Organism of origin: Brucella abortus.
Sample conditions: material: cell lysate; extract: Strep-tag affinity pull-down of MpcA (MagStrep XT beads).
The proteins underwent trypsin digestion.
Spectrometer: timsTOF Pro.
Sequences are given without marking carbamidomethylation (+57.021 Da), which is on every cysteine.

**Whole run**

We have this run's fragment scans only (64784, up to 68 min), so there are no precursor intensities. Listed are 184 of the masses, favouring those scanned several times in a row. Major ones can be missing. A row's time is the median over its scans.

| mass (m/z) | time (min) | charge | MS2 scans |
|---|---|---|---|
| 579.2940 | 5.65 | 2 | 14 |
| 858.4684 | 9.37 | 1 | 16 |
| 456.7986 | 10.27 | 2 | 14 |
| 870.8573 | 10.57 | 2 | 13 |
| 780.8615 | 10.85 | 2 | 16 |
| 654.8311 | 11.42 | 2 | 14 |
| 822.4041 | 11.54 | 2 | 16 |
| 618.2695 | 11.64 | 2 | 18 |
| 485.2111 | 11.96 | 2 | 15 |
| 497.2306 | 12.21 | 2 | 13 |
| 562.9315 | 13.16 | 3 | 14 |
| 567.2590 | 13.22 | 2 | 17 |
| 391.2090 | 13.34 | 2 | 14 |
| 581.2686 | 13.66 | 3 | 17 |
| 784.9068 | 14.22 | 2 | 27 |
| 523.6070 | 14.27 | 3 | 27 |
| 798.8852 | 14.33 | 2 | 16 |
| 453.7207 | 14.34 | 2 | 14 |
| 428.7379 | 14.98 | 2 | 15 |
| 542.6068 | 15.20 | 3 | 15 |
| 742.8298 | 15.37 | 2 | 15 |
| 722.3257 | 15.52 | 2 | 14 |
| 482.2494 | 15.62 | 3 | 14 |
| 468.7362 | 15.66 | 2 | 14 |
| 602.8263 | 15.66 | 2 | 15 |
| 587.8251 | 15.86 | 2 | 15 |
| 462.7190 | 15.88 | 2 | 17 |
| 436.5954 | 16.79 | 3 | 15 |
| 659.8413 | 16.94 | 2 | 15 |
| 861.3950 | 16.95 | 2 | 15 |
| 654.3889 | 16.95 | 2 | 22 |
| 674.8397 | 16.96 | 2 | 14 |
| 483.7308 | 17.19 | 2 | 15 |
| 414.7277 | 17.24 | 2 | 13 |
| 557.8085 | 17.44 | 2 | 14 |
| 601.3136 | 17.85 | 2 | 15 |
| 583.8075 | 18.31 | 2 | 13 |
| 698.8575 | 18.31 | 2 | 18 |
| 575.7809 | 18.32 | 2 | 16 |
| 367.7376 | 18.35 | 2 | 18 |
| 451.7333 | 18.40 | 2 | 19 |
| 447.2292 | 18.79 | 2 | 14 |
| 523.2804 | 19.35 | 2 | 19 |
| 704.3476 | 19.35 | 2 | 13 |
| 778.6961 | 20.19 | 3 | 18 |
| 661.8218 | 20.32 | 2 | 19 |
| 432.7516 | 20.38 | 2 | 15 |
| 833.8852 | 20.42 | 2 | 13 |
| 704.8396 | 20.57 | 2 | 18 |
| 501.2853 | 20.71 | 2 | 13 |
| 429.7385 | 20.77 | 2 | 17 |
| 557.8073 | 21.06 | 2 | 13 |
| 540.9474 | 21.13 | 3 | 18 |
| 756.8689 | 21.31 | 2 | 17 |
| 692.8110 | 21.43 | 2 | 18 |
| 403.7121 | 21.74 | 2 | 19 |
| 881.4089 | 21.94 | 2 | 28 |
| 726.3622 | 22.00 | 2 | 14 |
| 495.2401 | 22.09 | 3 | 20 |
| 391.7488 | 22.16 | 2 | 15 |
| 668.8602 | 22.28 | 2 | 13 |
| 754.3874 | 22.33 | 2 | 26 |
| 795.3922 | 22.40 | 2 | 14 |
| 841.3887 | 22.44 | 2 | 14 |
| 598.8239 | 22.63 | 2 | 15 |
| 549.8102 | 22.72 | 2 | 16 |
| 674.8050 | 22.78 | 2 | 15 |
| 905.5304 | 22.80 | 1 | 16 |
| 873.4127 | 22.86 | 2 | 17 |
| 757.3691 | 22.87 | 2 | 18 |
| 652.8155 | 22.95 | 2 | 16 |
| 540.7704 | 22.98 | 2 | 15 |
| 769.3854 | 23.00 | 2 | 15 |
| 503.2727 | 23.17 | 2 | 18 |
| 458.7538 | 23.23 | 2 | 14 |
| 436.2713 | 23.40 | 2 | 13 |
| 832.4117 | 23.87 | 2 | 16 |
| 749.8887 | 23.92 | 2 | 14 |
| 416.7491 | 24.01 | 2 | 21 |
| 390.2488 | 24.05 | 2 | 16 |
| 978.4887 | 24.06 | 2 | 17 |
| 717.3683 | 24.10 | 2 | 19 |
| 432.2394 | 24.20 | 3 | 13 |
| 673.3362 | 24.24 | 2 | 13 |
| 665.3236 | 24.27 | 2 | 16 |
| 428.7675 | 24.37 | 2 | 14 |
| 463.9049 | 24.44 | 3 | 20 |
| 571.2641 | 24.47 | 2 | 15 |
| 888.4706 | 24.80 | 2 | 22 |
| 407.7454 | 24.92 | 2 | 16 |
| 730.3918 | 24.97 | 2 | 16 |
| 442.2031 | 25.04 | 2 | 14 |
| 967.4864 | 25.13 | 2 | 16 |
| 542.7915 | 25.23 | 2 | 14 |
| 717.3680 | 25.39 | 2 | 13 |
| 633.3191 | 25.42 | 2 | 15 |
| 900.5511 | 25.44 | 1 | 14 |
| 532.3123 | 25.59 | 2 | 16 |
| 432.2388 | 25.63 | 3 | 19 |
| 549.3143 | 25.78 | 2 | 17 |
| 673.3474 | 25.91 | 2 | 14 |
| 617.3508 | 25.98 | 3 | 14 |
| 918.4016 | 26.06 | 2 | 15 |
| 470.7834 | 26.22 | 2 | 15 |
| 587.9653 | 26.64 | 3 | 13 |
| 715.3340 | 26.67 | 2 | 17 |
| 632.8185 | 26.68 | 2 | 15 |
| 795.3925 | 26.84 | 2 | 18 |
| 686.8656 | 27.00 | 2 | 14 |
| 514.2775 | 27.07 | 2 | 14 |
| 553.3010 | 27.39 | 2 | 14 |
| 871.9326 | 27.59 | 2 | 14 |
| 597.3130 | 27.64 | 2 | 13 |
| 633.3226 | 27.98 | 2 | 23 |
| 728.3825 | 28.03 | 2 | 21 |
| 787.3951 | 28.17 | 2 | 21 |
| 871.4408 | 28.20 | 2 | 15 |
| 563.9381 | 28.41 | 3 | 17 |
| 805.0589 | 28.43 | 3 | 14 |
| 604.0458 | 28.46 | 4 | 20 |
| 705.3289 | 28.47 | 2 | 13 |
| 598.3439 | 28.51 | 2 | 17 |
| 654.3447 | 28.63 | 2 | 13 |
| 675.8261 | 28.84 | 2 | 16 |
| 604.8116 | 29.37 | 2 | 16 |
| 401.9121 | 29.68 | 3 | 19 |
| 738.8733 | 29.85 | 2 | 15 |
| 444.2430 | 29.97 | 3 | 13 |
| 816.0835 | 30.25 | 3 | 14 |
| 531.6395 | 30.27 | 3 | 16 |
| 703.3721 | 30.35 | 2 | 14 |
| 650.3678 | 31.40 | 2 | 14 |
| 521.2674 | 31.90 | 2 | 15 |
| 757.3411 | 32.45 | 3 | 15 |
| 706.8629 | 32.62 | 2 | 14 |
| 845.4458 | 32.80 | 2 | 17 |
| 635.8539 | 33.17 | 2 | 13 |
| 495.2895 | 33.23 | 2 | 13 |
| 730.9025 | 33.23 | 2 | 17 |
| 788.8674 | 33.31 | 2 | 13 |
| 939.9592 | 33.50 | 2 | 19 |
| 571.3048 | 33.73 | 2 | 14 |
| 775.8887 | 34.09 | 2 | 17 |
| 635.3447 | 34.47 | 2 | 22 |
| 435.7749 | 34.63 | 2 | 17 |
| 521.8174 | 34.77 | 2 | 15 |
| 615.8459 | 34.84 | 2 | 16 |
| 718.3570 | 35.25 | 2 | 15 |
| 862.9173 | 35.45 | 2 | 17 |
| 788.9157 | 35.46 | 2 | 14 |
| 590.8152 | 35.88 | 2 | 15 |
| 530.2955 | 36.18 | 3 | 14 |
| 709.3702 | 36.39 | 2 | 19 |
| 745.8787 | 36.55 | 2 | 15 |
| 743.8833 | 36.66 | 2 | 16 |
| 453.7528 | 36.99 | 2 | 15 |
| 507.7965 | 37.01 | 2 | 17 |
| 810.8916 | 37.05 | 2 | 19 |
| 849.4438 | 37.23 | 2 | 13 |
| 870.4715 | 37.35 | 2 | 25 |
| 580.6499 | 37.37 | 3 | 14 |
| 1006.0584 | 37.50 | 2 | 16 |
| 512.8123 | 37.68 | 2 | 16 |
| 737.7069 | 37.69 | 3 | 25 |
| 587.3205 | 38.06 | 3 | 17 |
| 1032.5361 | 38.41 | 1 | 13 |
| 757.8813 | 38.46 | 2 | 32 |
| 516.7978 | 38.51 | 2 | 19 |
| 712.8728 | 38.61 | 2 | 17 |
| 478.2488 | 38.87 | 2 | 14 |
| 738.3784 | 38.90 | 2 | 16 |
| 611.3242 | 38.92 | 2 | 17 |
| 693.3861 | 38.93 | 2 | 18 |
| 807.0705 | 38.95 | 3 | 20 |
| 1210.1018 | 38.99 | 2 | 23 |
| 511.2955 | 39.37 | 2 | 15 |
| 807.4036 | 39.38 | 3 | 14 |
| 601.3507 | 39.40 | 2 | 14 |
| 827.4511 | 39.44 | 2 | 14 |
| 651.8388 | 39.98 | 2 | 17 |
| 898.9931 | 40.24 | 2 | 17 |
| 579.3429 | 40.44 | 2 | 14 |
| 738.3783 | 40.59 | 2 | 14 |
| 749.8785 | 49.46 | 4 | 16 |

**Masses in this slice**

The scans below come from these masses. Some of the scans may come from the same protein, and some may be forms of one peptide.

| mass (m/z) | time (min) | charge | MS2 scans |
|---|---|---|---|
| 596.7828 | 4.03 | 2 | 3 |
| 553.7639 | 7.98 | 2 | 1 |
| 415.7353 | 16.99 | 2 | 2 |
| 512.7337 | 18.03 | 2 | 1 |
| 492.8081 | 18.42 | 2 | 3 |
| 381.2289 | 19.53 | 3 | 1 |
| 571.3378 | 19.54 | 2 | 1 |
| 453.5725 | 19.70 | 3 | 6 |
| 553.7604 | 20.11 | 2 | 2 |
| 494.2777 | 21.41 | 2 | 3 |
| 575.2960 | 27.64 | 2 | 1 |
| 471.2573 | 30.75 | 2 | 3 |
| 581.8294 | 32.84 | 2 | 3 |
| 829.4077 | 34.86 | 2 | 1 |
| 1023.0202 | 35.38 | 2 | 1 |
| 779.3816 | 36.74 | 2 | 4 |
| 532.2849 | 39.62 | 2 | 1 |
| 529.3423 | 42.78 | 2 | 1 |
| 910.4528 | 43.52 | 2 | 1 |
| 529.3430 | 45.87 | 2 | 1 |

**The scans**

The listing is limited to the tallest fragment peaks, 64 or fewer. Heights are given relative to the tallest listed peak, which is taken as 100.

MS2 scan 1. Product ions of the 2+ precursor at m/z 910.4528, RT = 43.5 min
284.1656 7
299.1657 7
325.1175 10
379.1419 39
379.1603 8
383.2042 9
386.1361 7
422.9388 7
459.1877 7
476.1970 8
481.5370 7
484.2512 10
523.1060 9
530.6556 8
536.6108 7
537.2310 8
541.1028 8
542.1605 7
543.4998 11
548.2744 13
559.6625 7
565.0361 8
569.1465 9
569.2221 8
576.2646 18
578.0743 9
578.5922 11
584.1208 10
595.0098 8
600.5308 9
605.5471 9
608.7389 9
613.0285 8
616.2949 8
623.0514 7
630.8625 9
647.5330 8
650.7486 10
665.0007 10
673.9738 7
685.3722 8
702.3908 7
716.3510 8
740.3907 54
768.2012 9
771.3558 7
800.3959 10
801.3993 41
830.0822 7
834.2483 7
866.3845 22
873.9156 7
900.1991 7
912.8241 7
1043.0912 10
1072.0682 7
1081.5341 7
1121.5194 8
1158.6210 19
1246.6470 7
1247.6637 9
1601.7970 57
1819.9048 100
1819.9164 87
Suggested sequence: FACPVSGFTIPEIEPR (prob. 0.90)
What each peak is: 379.1419 [b(3)]; 383.2042 [y(3)-H2O]; 476.1970 [b(4)]; 740.3907 [y(6)]; 801.3993 [y(14)^2+]; 866.3845 [b(8)]; 1158.6210 [y(10)]; 1601.7970 [y(14)]; 1819.9048 [parent]

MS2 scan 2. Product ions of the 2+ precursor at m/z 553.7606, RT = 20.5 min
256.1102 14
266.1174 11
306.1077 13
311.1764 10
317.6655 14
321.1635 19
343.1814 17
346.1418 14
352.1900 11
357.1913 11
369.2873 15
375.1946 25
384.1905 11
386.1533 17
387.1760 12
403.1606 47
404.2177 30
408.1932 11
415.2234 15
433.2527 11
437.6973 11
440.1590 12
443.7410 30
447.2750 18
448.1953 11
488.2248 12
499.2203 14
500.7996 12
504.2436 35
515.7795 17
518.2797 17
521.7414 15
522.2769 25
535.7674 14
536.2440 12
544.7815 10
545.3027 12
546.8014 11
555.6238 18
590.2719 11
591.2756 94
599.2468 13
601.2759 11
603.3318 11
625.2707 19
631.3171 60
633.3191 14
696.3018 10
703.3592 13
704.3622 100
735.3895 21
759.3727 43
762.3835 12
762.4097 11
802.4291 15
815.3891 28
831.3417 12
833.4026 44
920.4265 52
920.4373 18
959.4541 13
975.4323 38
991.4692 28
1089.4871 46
Suggested sequence: WSELSEEAR (prob. 0.99)
What each peak is: 256.1102 [b(2)-H2O]; 357.1913 [y(3)-H2O]; 375.1946 [y(3)]; 403.1606 [b(3)]; 504.2436 [y(4)]; 591.2756 [y(5)]; 704.3622 [y(6)]; 815.3891 [y(7)-H2O]; 833.4026 [y(7)]; 920.4373 [y(8)]

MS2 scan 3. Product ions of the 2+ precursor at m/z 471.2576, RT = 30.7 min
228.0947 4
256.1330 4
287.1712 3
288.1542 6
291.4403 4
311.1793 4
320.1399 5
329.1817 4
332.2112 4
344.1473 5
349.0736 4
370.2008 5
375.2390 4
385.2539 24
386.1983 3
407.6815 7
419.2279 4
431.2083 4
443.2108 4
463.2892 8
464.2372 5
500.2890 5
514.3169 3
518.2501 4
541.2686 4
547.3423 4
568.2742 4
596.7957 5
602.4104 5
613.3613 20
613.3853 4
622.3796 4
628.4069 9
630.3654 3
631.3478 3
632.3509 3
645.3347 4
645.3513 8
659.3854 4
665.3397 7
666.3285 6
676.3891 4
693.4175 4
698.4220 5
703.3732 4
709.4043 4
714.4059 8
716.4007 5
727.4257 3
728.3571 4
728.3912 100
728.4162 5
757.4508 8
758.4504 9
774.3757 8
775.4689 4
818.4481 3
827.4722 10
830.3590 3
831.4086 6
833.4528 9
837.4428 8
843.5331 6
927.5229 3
Suggested sequence: NVDLDLPR (prob. 0.99)
What each peak is: 385.2539 [y(3)]; 443.2108 [VDLD internal]; 500.2890 [y(4)]; 613.3613 [y(5)]; 728.3912 [y(6)]; 827.4722 [y(7)]

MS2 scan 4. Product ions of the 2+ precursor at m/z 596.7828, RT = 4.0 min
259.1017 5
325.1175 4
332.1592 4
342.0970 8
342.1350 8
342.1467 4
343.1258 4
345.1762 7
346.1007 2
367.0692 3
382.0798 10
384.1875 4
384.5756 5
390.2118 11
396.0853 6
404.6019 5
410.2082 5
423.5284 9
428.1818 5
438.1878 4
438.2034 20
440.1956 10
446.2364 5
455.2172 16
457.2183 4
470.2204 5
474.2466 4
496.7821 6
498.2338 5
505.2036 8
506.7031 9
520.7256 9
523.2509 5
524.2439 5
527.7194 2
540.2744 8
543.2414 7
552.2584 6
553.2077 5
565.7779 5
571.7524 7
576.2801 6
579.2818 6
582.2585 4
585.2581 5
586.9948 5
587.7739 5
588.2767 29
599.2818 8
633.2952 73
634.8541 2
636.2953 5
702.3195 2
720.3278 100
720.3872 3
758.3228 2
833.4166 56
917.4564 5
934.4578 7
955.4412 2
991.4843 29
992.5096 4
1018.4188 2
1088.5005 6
Suggested sequence: NSGTLSGGESQR (prob. 0.99)
What each peak is: 259.1017 [b(3)]; 342.1350 [b(4)-H2O]; 343.1258 [b(4)-NH3]; 390.2118 [y(3)]; 455.2172 [b(5)-H2O]; 543.2414 [b(6)-NH3]; 576.2801 [y(5)]; 587.7739 [parent-H2O^2+]; 588.2767 [parent-NH3^2+]; 599.2818 [b(7)-H2O]; 633.2952 [y(6)]; 702.3195 [y(7)-H2O]; 720.3278 [y(7)]; 833.4166 [y(8)]; 934.4578 [y(9)]; 991.4843 [y(10)]

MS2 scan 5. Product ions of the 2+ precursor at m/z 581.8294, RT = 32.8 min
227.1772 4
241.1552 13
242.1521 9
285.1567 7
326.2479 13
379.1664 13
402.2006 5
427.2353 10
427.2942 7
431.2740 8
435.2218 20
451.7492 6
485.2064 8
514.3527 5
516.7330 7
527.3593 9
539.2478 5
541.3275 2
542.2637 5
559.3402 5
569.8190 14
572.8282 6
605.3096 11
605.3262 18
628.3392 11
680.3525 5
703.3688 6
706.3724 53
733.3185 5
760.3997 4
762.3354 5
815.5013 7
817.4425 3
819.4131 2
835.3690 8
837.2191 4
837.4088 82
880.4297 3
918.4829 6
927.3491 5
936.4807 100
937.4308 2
Suggested sequence: LIVMTGLSGSGK (prob. 0.90)
What each peak is: 227.1772 [b(2)]; 326.2479 [b(3)]; 435.2218 [y(5)]; 572.8282 [parent-H2O^2+]; 605.3262 [y(7)]; 706.3724 [y(8)]; 819.4131 [y(9)-H2O]; 837.4088 [y(9)]; 918.4829 [y(10)-H2O]; 936.4807 [y(10)]

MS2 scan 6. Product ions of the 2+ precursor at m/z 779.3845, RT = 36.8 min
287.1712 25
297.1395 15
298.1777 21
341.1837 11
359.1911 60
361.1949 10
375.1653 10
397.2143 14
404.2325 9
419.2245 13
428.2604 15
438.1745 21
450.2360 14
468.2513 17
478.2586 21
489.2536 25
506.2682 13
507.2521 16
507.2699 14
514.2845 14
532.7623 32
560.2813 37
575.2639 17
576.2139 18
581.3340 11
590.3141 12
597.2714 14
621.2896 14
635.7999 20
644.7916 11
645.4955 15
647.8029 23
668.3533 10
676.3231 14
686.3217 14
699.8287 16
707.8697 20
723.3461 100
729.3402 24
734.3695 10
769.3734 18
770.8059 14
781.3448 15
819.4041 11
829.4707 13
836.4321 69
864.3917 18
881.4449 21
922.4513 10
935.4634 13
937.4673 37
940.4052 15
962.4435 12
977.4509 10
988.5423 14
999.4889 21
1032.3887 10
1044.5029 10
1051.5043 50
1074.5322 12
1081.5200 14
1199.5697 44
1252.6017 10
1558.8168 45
Suggested sequence: SSLAFDTIYAEGQR (prob. 0.99)
What each peak is: 341.1837 [b(4)-H2O]; 359.1911 [b(4)]; 506.2682 [b(5)]; 560.2813 [y(5)]; 621.2896 [b(6)]; 635.7999 [y(11)^2+]; 723.3461 [y(6)]; 819.4041 [y(7)-NH3]; 836.4321 [y(7)]; 937.4673 [y(8)]; 1051.5043 [b(10)-H2O]; 1199.5697 [y(10)]; 1252.6017 [y(11)-H2O]

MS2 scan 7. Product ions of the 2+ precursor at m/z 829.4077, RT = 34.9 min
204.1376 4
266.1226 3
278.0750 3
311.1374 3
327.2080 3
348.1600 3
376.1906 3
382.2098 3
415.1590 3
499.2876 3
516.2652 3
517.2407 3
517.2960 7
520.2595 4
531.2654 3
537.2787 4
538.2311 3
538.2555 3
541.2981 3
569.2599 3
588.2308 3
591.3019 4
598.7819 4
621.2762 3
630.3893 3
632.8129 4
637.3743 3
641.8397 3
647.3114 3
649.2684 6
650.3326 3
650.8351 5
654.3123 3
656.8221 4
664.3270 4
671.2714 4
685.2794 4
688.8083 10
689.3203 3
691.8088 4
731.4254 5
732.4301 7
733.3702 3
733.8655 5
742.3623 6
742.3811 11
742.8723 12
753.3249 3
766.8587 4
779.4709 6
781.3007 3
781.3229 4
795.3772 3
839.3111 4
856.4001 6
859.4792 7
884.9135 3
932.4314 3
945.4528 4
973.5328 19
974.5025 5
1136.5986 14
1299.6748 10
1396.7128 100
Suggested sequence: SSSPYYNQTLEALGK (prob. 0.99)
What each peak is: 204.1376 [y(2)]; 499.2876 [y(5)-H2O]; 517.2960 [y(5)]; 538.2311 [PYYN internal]; 630.3893 [y(6)]; 650.3326 [y(11)^2+]; 685.2794 [b(6)]; 731.4254 [y(7)]; 733.3702 [y(13)-H2O^2+]; 733.8655 [y(13)-NH3^2+]; 742.3811 [y(13)^2+]; 781.3229 [b(7)-H2O]; 859.4792 [y(8)]; 973.5328 [y(9)]; 1136.5986 [y(10)]; 1299.6748 [y(11)]; 1396.7128 [y(12)]

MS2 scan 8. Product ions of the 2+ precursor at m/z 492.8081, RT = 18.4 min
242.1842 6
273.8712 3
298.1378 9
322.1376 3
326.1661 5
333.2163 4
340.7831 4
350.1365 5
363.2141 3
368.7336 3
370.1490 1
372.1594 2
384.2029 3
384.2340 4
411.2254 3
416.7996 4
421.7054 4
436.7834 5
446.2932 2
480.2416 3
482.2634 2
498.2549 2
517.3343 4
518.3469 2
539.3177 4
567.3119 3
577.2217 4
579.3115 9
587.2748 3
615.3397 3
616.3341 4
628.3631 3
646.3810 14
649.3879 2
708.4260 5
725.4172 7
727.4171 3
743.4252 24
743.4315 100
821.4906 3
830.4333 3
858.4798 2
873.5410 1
Suggested sequence: LKPEALSVK (prob. 0.99)
What each peak is: 242.1842 [b(2)]; 298.1378 [PEA internal]; 333.2163 [y(3)]; 363.2141 [y(7)-H2O^2+]; 411.2254 [PEAL internal]; 446.2932 [y(4)]; 498.2549 [PEALS internal]; 517.3343 [y(5)]; 539.3177 [b(5)]; 628.3631 [y(6)-H2O]; 646.3810 [y(6)]; 725.4172 [y(7)-H2O]; 743.4315 [y(7)]; 821.4906 [b(8)-NH3]

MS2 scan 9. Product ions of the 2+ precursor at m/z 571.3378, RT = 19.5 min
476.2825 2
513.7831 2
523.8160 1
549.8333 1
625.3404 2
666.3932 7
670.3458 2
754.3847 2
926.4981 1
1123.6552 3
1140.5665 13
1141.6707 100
Suggested sequence: VVVRPDLSTR (prob. 0.60)
What each peak is: 476.2825 [y(4)]; 666.3932 [b(6)]; 670.3458 [y(6)-H2O]; 926.4981 [y(8)-NH3]; 1141.6707 [parent]

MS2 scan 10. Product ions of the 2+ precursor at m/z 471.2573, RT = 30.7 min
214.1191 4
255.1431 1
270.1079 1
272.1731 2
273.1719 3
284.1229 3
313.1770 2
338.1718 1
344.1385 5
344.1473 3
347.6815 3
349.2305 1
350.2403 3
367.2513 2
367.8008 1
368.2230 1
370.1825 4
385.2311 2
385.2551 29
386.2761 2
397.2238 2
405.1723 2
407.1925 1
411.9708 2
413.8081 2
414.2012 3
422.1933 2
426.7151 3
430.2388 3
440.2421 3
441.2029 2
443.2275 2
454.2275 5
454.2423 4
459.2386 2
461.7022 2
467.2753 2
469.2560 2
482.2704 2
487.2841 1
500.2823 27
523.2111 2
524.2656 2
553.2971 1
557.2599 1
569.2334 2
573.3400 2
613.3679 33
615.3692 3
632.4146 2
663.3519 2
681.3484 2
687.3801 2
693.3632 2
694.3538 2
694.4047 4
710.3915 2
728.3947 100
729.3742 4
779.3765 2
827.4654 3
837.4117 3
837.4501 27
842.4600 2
Same precursor as scan 3 and at about the same time. Recurring here: that scan's y(3), y(4), y(5), y(6) and y(7).
Suggested sequence: NVDLDLPR (prob. 0.99)
What each peak is: 214.1191 [b(2)]; 255.1431 [y(2)-NH3]; 272.1731 [y(2)]; 344.1473 [DLD internal]; 385.2551 [y(3)]; 482.2704 [y(4)-H2O]; 500.2823 [y(4)]; 557.2599 [b(5)]; 613.3679 [y(5)]; 710.3915 [y(6)-H2O]; 728.3947 [y(6)]; 827.4654 [y(7)]

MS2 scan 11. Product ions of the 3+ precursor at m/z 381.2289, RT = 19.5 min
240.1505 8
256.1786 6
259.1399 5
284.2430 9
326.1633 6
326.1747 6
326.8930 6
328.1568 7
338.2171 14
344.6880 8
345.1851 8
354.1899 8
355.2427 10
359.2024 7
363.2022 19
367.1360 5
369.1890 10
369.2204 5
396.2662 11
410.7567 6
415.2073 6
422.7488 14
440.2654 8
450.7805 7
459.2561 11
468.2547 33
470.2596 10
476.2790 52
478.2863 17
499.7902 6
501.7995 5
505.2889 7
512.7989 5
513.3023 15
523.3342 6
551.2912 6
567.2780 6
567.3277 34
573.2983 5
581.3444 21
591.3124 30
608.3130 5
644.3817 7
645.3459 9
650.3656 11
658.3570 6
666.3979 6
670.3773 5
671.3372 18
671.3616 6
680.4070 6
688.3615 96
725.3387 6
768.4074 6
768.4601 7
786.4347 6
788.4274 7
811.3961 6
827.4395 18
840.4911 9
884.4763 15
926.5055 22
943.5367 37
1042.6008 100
Suggested sequence: VVVRPDLSTR (prob. 0.98)
What each peak is: 256.1786 [VR internal]; 259.1399 [y(2)-NH3]; 326.1747 [PDL internal]; 344.6880 [y(6)^2+]; 345.1851 [y(3)-H2O]; 363.2022 [y(3)]; 369.1890 [RPD internal]; 459.2561 [y(4)-NH3]; 476.2790 [y(4)]; 512.7989 [y(9)-H2O^2+]; 573.2983 [y(5)-H2O]; 591.3124 [y(5)]; 666.3979 [b(6)]; 671.3372 [y(6)-NH3]; 688.3615 [y(6)]; 827.4395 [y(7)-NH3]; 926.5055 [y(8)-NH3]; 943.5367 [y(8)]; 1042.6008 [y(9)]

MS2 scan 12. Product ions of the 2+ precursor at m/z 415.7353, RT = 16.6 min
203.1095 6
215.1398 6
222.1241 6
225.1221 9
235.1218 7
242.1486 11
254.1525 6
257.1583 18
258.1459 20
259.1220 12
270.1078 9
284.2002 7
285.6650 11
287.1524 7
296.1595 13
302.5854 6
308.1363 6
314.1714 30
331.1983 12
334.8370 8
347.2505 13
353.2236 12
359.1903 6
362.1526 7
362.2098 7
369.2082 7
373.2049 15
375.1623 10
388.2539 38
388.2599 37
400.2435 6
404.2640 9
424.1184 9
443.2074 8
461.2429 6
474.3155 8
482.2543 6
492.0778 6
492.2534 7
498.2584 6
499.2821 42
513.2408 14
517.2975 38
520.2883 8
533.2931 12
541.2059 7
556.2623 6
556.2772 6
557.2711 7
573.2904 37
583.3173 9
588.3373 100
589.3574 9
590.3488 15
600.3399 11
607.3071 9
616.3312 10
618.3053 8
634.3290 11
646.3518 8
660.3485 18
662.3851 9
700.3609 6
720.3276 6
Suggested sequence: ELAELQK (prob. 0.70)
What each peak is: 215.1398 [a(2)]; 225.1221 [b(2)-H2O]; 257.1583 [y(2)-H2O]; 258.1459 [y(2)-NH3]; 285.6650 [y(5)-H2O^2+]; 296.1595 [b(3)-H2O]; 314.1714 [b(3)]; 388.2539 [y(3)]; 443.2074 [b(4)]; 499.2821 [y(4)-H2O]; 517.2975 [y(4)]; 588.3373 [y(5)]

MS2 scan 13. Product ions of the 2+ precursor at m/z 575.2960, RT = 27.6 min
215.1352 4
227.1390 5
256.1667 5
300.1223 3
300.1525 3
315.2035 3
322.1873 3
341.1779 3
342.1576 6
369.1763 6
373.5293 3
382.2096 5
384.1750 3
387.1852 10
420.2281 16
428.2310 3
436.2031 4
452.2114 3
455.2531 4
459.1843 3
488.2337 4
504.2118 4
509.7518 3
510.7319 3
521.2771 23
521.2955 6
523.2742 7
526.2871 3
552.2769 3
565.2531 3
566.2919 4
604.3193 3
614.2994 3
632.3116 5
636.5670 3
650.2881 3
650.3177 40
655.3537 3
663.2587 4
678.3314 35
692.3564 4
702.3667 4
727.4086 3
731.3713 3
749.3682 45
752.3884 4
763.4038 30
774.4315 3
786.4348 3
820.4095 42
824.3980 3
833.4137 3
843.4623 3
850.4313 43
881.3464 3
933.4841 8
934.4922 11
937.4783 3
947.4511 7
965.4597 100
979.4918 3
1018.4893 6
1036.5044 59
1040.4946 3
Suggested sequence: LADSLETCLK (prob. 0.99)
What each peak is: 300.1525 [b(3)]; 369.1763 [b(4)-H2O]; 382.2096 [y(6)^2+]; 387.1852 [b(4)]; 420.2281 [y(3)]; 504.2118 [LETC internal]; 509.7518 [y(9)-H2O^2+]; 521.2771 [y(4)]; 566.2919 [parent-H2O^2+]; 632.3116 [y(5)-H2O]; 650.3177 [y(5)]; 763.4038 [y(6)]; 833.4137 [y(7)-NH3]; 850.4313 [y(7)]; 947.4511 [y(8)-H2O]; 965.4597 [y(8)]; 1018.4893 [y(9)-H2O]; 1036.5044 [y(9)]

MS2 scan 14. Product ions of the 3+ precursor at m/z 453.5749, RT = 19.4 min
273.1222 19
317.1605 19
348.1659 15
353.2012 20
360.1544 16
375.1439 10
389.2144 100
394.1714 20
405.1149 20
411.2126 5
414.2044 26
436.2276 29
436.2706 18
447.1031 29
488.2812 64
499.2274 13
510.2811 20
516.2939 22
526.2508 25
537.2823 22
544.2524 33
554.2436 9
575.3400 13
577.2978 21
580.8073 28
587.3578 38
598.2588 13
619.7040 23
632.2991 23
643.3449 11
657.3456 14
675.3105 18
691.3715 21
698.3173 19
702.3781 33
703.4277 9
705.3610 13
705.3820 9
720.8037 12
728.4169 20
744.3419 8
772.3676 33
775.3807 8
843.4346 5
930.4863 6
Suggested sequence: YKHDIDVVVDR (prob. 0.99)
What each peak is: 273.1222 [y(2)-NH3]; 389.2144 [y(3)]; 411.2126 [b(3)-H2O]; 436.2276 [b(7)^2+]; 488.2812 [y(4)]; 526.2508 [b(4)-H2O]; 544.2524 [b(4)]; 587.3578 [y(5)]; 657.3456 [b(5)]; 702.3781 [y(6)]; 772.3676 [b(6)]; 930.4863 [y(8)]

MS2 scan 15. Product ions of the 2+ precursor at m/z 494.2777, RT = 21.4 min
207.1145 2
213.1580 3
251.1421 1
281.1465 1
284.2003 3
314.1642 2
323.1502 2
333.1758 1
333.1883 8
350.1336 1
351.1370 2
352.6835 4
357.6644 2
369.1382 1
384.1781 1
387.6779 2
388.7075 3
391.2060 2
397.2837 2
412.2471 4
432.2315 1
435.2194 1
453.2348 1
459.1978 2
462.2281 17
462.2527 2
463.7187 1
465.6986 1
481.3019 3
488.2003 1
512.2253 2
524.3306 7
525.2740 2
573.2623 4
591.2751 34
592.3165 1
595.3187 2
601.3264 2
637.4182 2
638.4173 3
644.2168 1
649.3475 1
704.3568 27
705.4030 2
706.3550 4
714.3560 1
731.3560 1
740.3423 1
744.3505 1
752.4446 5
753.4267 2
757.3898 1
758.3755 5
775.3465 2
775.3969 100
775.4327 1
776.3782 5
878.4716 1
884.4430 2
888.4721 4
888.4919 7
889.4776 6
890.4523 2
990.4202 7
Suggested sequence: VIALEEGTR (prob. 0.99)
What each peak is: 213.1580 [b(2)]; 284.2003 [b(3)]; 333.1883 [y(3)]; 352.6835 [y(6)^2+]; 397.2837 [b(4)]; 462.2281 [y(4)]; 573.2623 [y(5)-H2O]; 591.2751 [y(5)]; 704.3568 [y(6)]; 757.3898 [y(7)-H2O]; 758.3755 [y(7)-NH3]; 775.3969 [y(7)]; 888.4721 [y(8)]

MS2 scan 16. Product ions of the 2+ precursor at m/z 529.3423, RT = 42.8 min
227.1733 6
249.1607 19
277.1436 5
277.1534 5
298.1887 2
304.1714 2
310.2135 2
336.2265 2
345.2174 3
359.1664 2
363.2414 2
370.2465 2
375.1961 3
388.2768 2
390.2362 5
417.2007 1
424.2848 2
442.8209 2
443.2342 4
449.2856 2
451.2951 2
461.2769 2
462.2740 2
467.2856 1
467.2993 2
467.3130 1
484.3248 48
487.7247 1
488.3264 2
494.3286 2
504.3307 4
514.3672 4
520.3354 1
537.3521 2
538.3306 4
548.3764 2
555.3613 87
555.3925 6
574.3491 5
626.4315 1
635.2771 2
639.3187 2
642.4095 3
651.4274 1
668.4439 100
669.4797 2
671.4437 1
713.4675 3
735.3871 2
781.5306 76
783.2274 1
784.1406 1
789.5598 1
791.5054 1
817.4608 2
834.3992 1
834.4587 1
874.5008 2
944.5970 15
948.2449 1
Suggested sequence: LYILAPIVR (prob. 0.99)
What each peak is: 227.1733 [IL internal]; 249.1607 [a(2)]; 277.1534 [b(2)]; 310.2135 [PIV internal]; 370.2465 [y(3)-NH3]; 390.2362 [b(3)]; 461.2769 [YILA internal]; 467.2993 [y(4)-NH3]; 484.3248 [y(4)]; 520.3354 [parent-H2O^2+]; 538.3306 [y(5)-NH3]; 555.3613 [y(5)]; 574.3491 [b(5)]; 651.4274 [y(6)-NH3]; 668.4439 [y(6)]; 781.5306 [y(7)]; 944.5970 [y(8)]

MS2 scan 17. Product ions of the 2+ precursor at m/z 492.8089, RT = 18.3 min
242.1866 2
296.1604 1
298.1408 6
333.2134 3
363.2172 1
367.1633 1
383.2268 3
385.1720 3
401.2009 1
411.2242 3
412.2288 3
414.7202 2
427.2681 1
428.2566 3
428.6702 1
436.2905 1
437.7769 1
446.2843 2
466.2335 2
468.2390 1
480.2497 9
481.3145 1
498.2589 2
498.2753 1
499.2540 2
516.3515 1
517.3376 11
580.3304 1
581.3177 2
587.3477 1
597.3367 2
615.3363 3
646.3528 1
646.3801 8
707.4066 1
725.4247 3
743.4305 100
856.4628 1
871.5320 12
Same precursor as scan 8 and at about the same time. Shared peaks include scan 8's b(2), y(3), y(5), y(6) and y(7).
Suggested sequence: LKPEALSVK (prob. 0.85) / LKPEELKK (prob. 0.10)
Another sequence also explains some of the peaks.
What each peak is for the first candidate: 242.1866 [b(2)]; 298.1408 [PEA internal]; 333.2134 [y(3)]; 363.2172 [y(7)-H2O^2+]; 411.2242 [PEAL internal]; 427.2681 [y(8)-H2O^2+]; 498.2589 [PEALS internal]; 517.3376 [y(5)]; 646.3801 [y(6)]; 725.4247 [y(7)-H2O]; 743.4305 [y(7)]; 871.5320 [y(8)]

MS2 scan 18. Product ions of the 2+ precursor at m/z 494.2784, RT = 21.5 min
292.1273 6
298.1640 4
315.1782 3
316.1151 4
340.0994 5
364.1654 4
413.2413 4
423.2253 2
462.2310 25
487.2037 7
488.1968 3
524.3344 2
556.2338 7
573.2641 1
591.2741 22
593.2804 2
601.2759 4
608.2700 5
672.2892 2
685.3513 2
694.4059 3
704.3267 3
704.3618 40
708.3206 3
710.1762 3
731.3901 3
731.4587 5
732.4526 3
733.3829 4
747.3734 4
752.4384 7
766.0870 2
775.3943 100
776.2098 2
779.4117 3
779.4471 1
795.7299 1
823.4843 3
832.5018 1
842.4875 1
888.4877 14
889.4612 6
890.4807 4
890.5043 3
The same precursor as scan 15 and at about the same time. Recurring here: scan 15's y(4), y(5), y(6), y(7) and y(8).
Suggested sequence: VIALEEGTR (prob. 0.99)
What each peak is: 315.1782 [y(3)-H2O]; 316.1151 [EEG internal]; 462.2310 [y(4)]; 573.2641 [y(5)-H2O]; 591.2741 [y(5)]; 704.3618 [y(6)]; 775.3943 [y(7)]; 888.4877 [y(8)]

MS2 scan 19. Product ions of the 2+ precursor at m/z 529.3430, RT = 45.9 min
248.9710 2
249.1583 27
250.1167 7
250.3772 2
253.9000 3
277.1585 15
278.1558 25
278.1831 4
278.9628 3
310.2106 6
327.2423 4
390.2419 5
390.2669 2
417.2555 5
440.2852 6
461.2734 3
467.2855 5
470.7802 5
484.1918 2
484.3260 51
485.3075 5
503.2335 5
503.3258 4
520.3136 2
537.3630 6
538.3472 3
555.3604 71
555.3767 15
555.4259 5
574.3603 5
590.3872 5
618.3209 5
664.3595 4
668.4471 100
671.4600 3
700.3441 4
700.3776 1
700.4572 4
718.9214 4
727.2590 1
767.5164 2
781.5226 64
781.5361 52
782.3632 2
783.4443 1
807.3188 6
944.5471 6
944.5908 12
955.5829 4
The same precursor as scan 16, but 3 min later. Recurring here: that scan's b(2), b(3), b(5), y(4), y(5), y(6), y(7) and y(8).
Suggested sequence: LYILAPIVR (prob. 0.99)
What each peak is: 249.1583 [a(2)]; 277.1585 [b(2)]; 278.1831 [y(5)^2+]; 310.2106 [PIV internal]; 390.2419 [b(3)]; 484.3260 [y(4)]; 485.3075 [b(4)-H2O]; 503.3258 [b(4)]; 555.3604 [y(5)]; 574.3603 [b(5)]; 668.4471 [y(6)]; 781.5361 [y(7)]; 944.5908 [y(8)]

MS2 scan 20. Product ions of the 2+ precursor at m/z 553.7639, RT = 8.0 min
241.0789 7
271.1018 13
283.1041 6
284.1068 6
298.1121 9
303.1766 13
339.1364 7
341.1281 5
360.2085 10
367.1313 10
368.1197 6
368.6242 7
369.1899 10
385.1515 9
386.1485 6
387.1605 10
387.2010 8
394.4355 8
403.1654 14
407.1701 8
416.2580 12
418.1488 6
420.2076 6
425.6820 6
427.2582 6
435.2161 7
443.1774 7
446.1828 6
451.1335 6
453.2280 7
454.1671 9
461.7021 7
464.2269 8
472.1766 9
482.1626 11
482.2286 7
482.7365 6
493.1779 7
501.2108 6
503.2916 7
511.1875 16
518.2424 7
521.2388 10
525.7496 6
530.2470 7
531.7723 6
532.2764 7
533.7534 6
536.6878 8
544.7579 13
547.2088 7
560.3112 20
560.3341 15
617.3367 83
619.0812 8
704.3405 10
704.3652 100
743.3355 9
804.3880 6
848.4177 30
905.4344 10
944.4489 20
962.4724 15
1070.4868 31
Suggested sequence: WSELSEEAR (prob. 0.55)
What each peak is: 385.1515 [b(3)-H2O]; 403.1654 [b(3)]; 544.7579 [parent-H2O^2+]; 704.3652 [y(6)]

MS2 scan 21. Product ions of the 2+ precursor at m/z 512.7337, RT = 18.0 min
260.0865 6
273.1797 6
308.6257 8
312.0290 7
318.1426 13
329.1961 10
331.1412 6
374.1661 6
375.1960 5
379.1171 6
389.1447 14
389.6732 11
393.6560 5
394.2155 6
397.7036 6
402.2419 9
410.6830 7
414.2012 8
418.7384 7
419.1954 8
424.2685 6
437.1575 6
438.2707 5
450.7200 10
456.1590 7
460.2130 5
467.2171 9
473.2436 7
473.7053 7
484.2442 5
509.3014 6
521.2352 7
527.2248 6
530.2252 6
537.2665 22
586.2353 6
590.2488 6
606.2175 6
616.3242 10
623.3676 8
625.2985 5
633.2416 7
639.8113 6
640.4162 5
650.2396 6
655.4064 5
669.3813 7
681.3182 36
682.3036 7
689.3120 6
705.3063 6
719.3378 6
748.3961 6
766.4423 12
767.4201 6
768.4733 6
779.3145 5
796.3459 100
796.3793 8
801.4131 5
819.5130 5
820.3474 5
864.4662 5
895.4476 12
Suggested sequence: DIDGSFNEK (prob. 0.90)
What each peak is: 260.0865 [DGS internal]; 389.6732 [y(7)-H2O^2+]; 537.2665 [y(4)]; 681.3182 [y(6)]; 779.3145 [y(7)-NH3]; 796.3459 [y(7)]

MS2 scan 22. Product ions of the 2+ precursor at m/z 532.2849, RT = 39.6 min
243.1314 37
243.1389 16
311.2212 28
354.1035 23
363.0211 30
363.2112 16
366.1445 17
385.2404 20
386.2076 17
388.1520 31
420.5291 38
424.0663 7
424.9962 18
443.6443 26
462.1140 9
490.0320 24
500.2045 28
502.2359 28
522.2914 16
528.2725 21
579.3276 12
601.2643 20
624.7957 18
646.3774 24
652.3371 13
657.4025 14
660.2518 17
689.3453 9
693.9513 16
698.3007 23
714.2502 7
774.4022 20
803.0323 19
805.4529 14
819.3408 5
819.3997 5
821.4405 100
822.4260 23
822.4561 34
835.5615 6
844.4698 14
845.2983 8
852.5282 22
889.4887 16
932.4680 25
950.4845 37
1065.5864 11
Suggested sequence: IEGLEFLDK (prob. 0.98)
What each peak is: 243.1314 [b(2)]; 522.2914 [y(4)]; 689.3453 [b(6)]; 821.4405 [y(7)]; 932.4680 [y(8)-H2O]; 950.4845 [y(8)]

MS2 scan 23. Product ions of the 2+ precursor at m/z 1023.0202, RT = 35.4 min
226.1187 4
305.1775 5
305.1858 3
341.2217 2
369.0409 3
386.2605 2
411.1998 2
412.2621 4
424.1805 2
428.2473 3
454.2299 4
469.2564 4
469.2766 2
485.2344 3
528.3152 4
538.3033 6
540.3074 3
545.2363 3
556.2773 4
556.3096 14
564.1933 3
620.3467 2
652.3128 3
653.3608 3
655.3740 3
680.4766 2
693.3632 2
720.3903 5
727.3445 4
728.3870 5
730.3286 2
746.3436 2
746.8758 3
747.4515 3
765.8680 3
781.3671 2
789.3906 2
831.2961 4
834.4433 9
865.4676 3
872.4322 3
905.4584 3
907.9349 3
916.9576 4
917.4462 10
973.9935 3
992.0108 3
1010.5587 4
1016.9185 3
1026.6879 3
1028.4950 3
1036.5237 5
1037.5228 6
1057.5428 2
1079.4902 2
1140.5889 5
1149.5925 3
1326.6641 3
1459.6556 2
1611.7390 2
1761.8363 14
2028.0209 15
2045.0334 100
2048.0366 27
Suggested sequence: VIAQGSPQDIMANTNSLTGK (prob. 0.99)
What each peak is: 305.1858 [y(3)]; 412.2621 [b(4)]; 454.2299 [PQDI internal]; 469.2766 [b(5)]; 528.3152 [a(6)]; 538.3033 [b(6)-H2O]; 556.3096 [b(6)]; 653.3608 [b(7)]; 720.3903 [y(7)]; 834.4433 [y(8)]; 872.4322 [y(17)-H2O^2+]; 905.4584 [y(9)]; 907.9349 [y(18)-H2O^2+]; 916.9576 [y(18)^2+]; 1036.5237 [y(10)]; 1037.5228 [y(10) 13C]; 1140.5889 [b(11)]; 1149.5925 [y(11)]; 1761.8363 [y(17)]; 2045.0334 [parent]

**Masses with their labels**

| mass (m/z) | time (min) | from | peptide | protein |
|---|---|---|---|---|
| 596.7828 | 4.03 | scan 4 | NSGTLSGGESQR | uvrA |
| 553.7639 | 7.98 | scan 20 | WSELSEEAR (uncertain) | uvrA, if the peptide is right |
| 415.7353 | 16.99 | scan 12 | ELAELQK (uncertain) | uvrA, if the peptide is right |
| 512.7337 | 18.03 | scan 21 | DIDGSFNEK | uvrA |
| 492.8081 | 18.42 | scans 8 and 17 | LKPEALSVK | uvrA |
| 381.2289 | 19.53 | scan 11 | VVVRPDLSTR | uvrA |
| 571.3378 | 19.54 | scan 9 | VVVRPDLSTR (uncertain) | uvrA, if the peptide is right |
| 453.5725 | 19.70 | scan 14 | YKHDIDVVVDR | uvrA |
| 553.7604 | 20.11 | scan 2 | WSELSEEAR | uvrA |
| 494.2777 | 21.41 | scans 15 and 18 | VIALEEGTR | uvrA |
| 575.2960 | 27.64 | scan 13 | LADSLETCLK | uvrA |
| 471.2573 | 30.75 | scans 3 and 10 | NVDLDLPR | uvrA |
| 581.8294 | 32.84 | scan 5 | LIVMTGLSGSGK | uvrA |
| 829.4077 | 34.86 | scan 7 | SSSPYYNQTLEALGK | uvrA |
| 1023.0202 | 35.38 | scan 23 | VIAQGSPQDIMANTNSLTGK | uvrA |
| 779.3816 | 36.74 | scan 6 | SSLAFDTIYAEGQR | uvrA |
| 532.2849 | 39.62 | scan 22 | IEGLEFLDK | uvrA |
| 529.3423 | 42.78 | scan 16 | LYILAPIVR | uvrA |
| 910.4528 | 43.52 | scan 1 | FACPVSGFTIPEIEPR | uvrA |
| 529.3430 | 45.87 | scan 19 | LYILAPIVR | uvrA |

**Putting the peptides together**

- Scans 1, 2, 3, 4, 5, 6, 7, 8, 10, 11, 13, 14, 15, 16, 17, 18, 19, 21, 22 and 23: 16 peptides of UvrABC system protein A (uvrA, P0C0Z2). These scans cover residues 19-26, 29-54, 142-159, 199-229, 272-287, 334-348, 358-366, 435-443, 466-474, 506-517, 594-613 and 698-706 of its 974 residues. Scans 9, 12 and 20 may belong here too.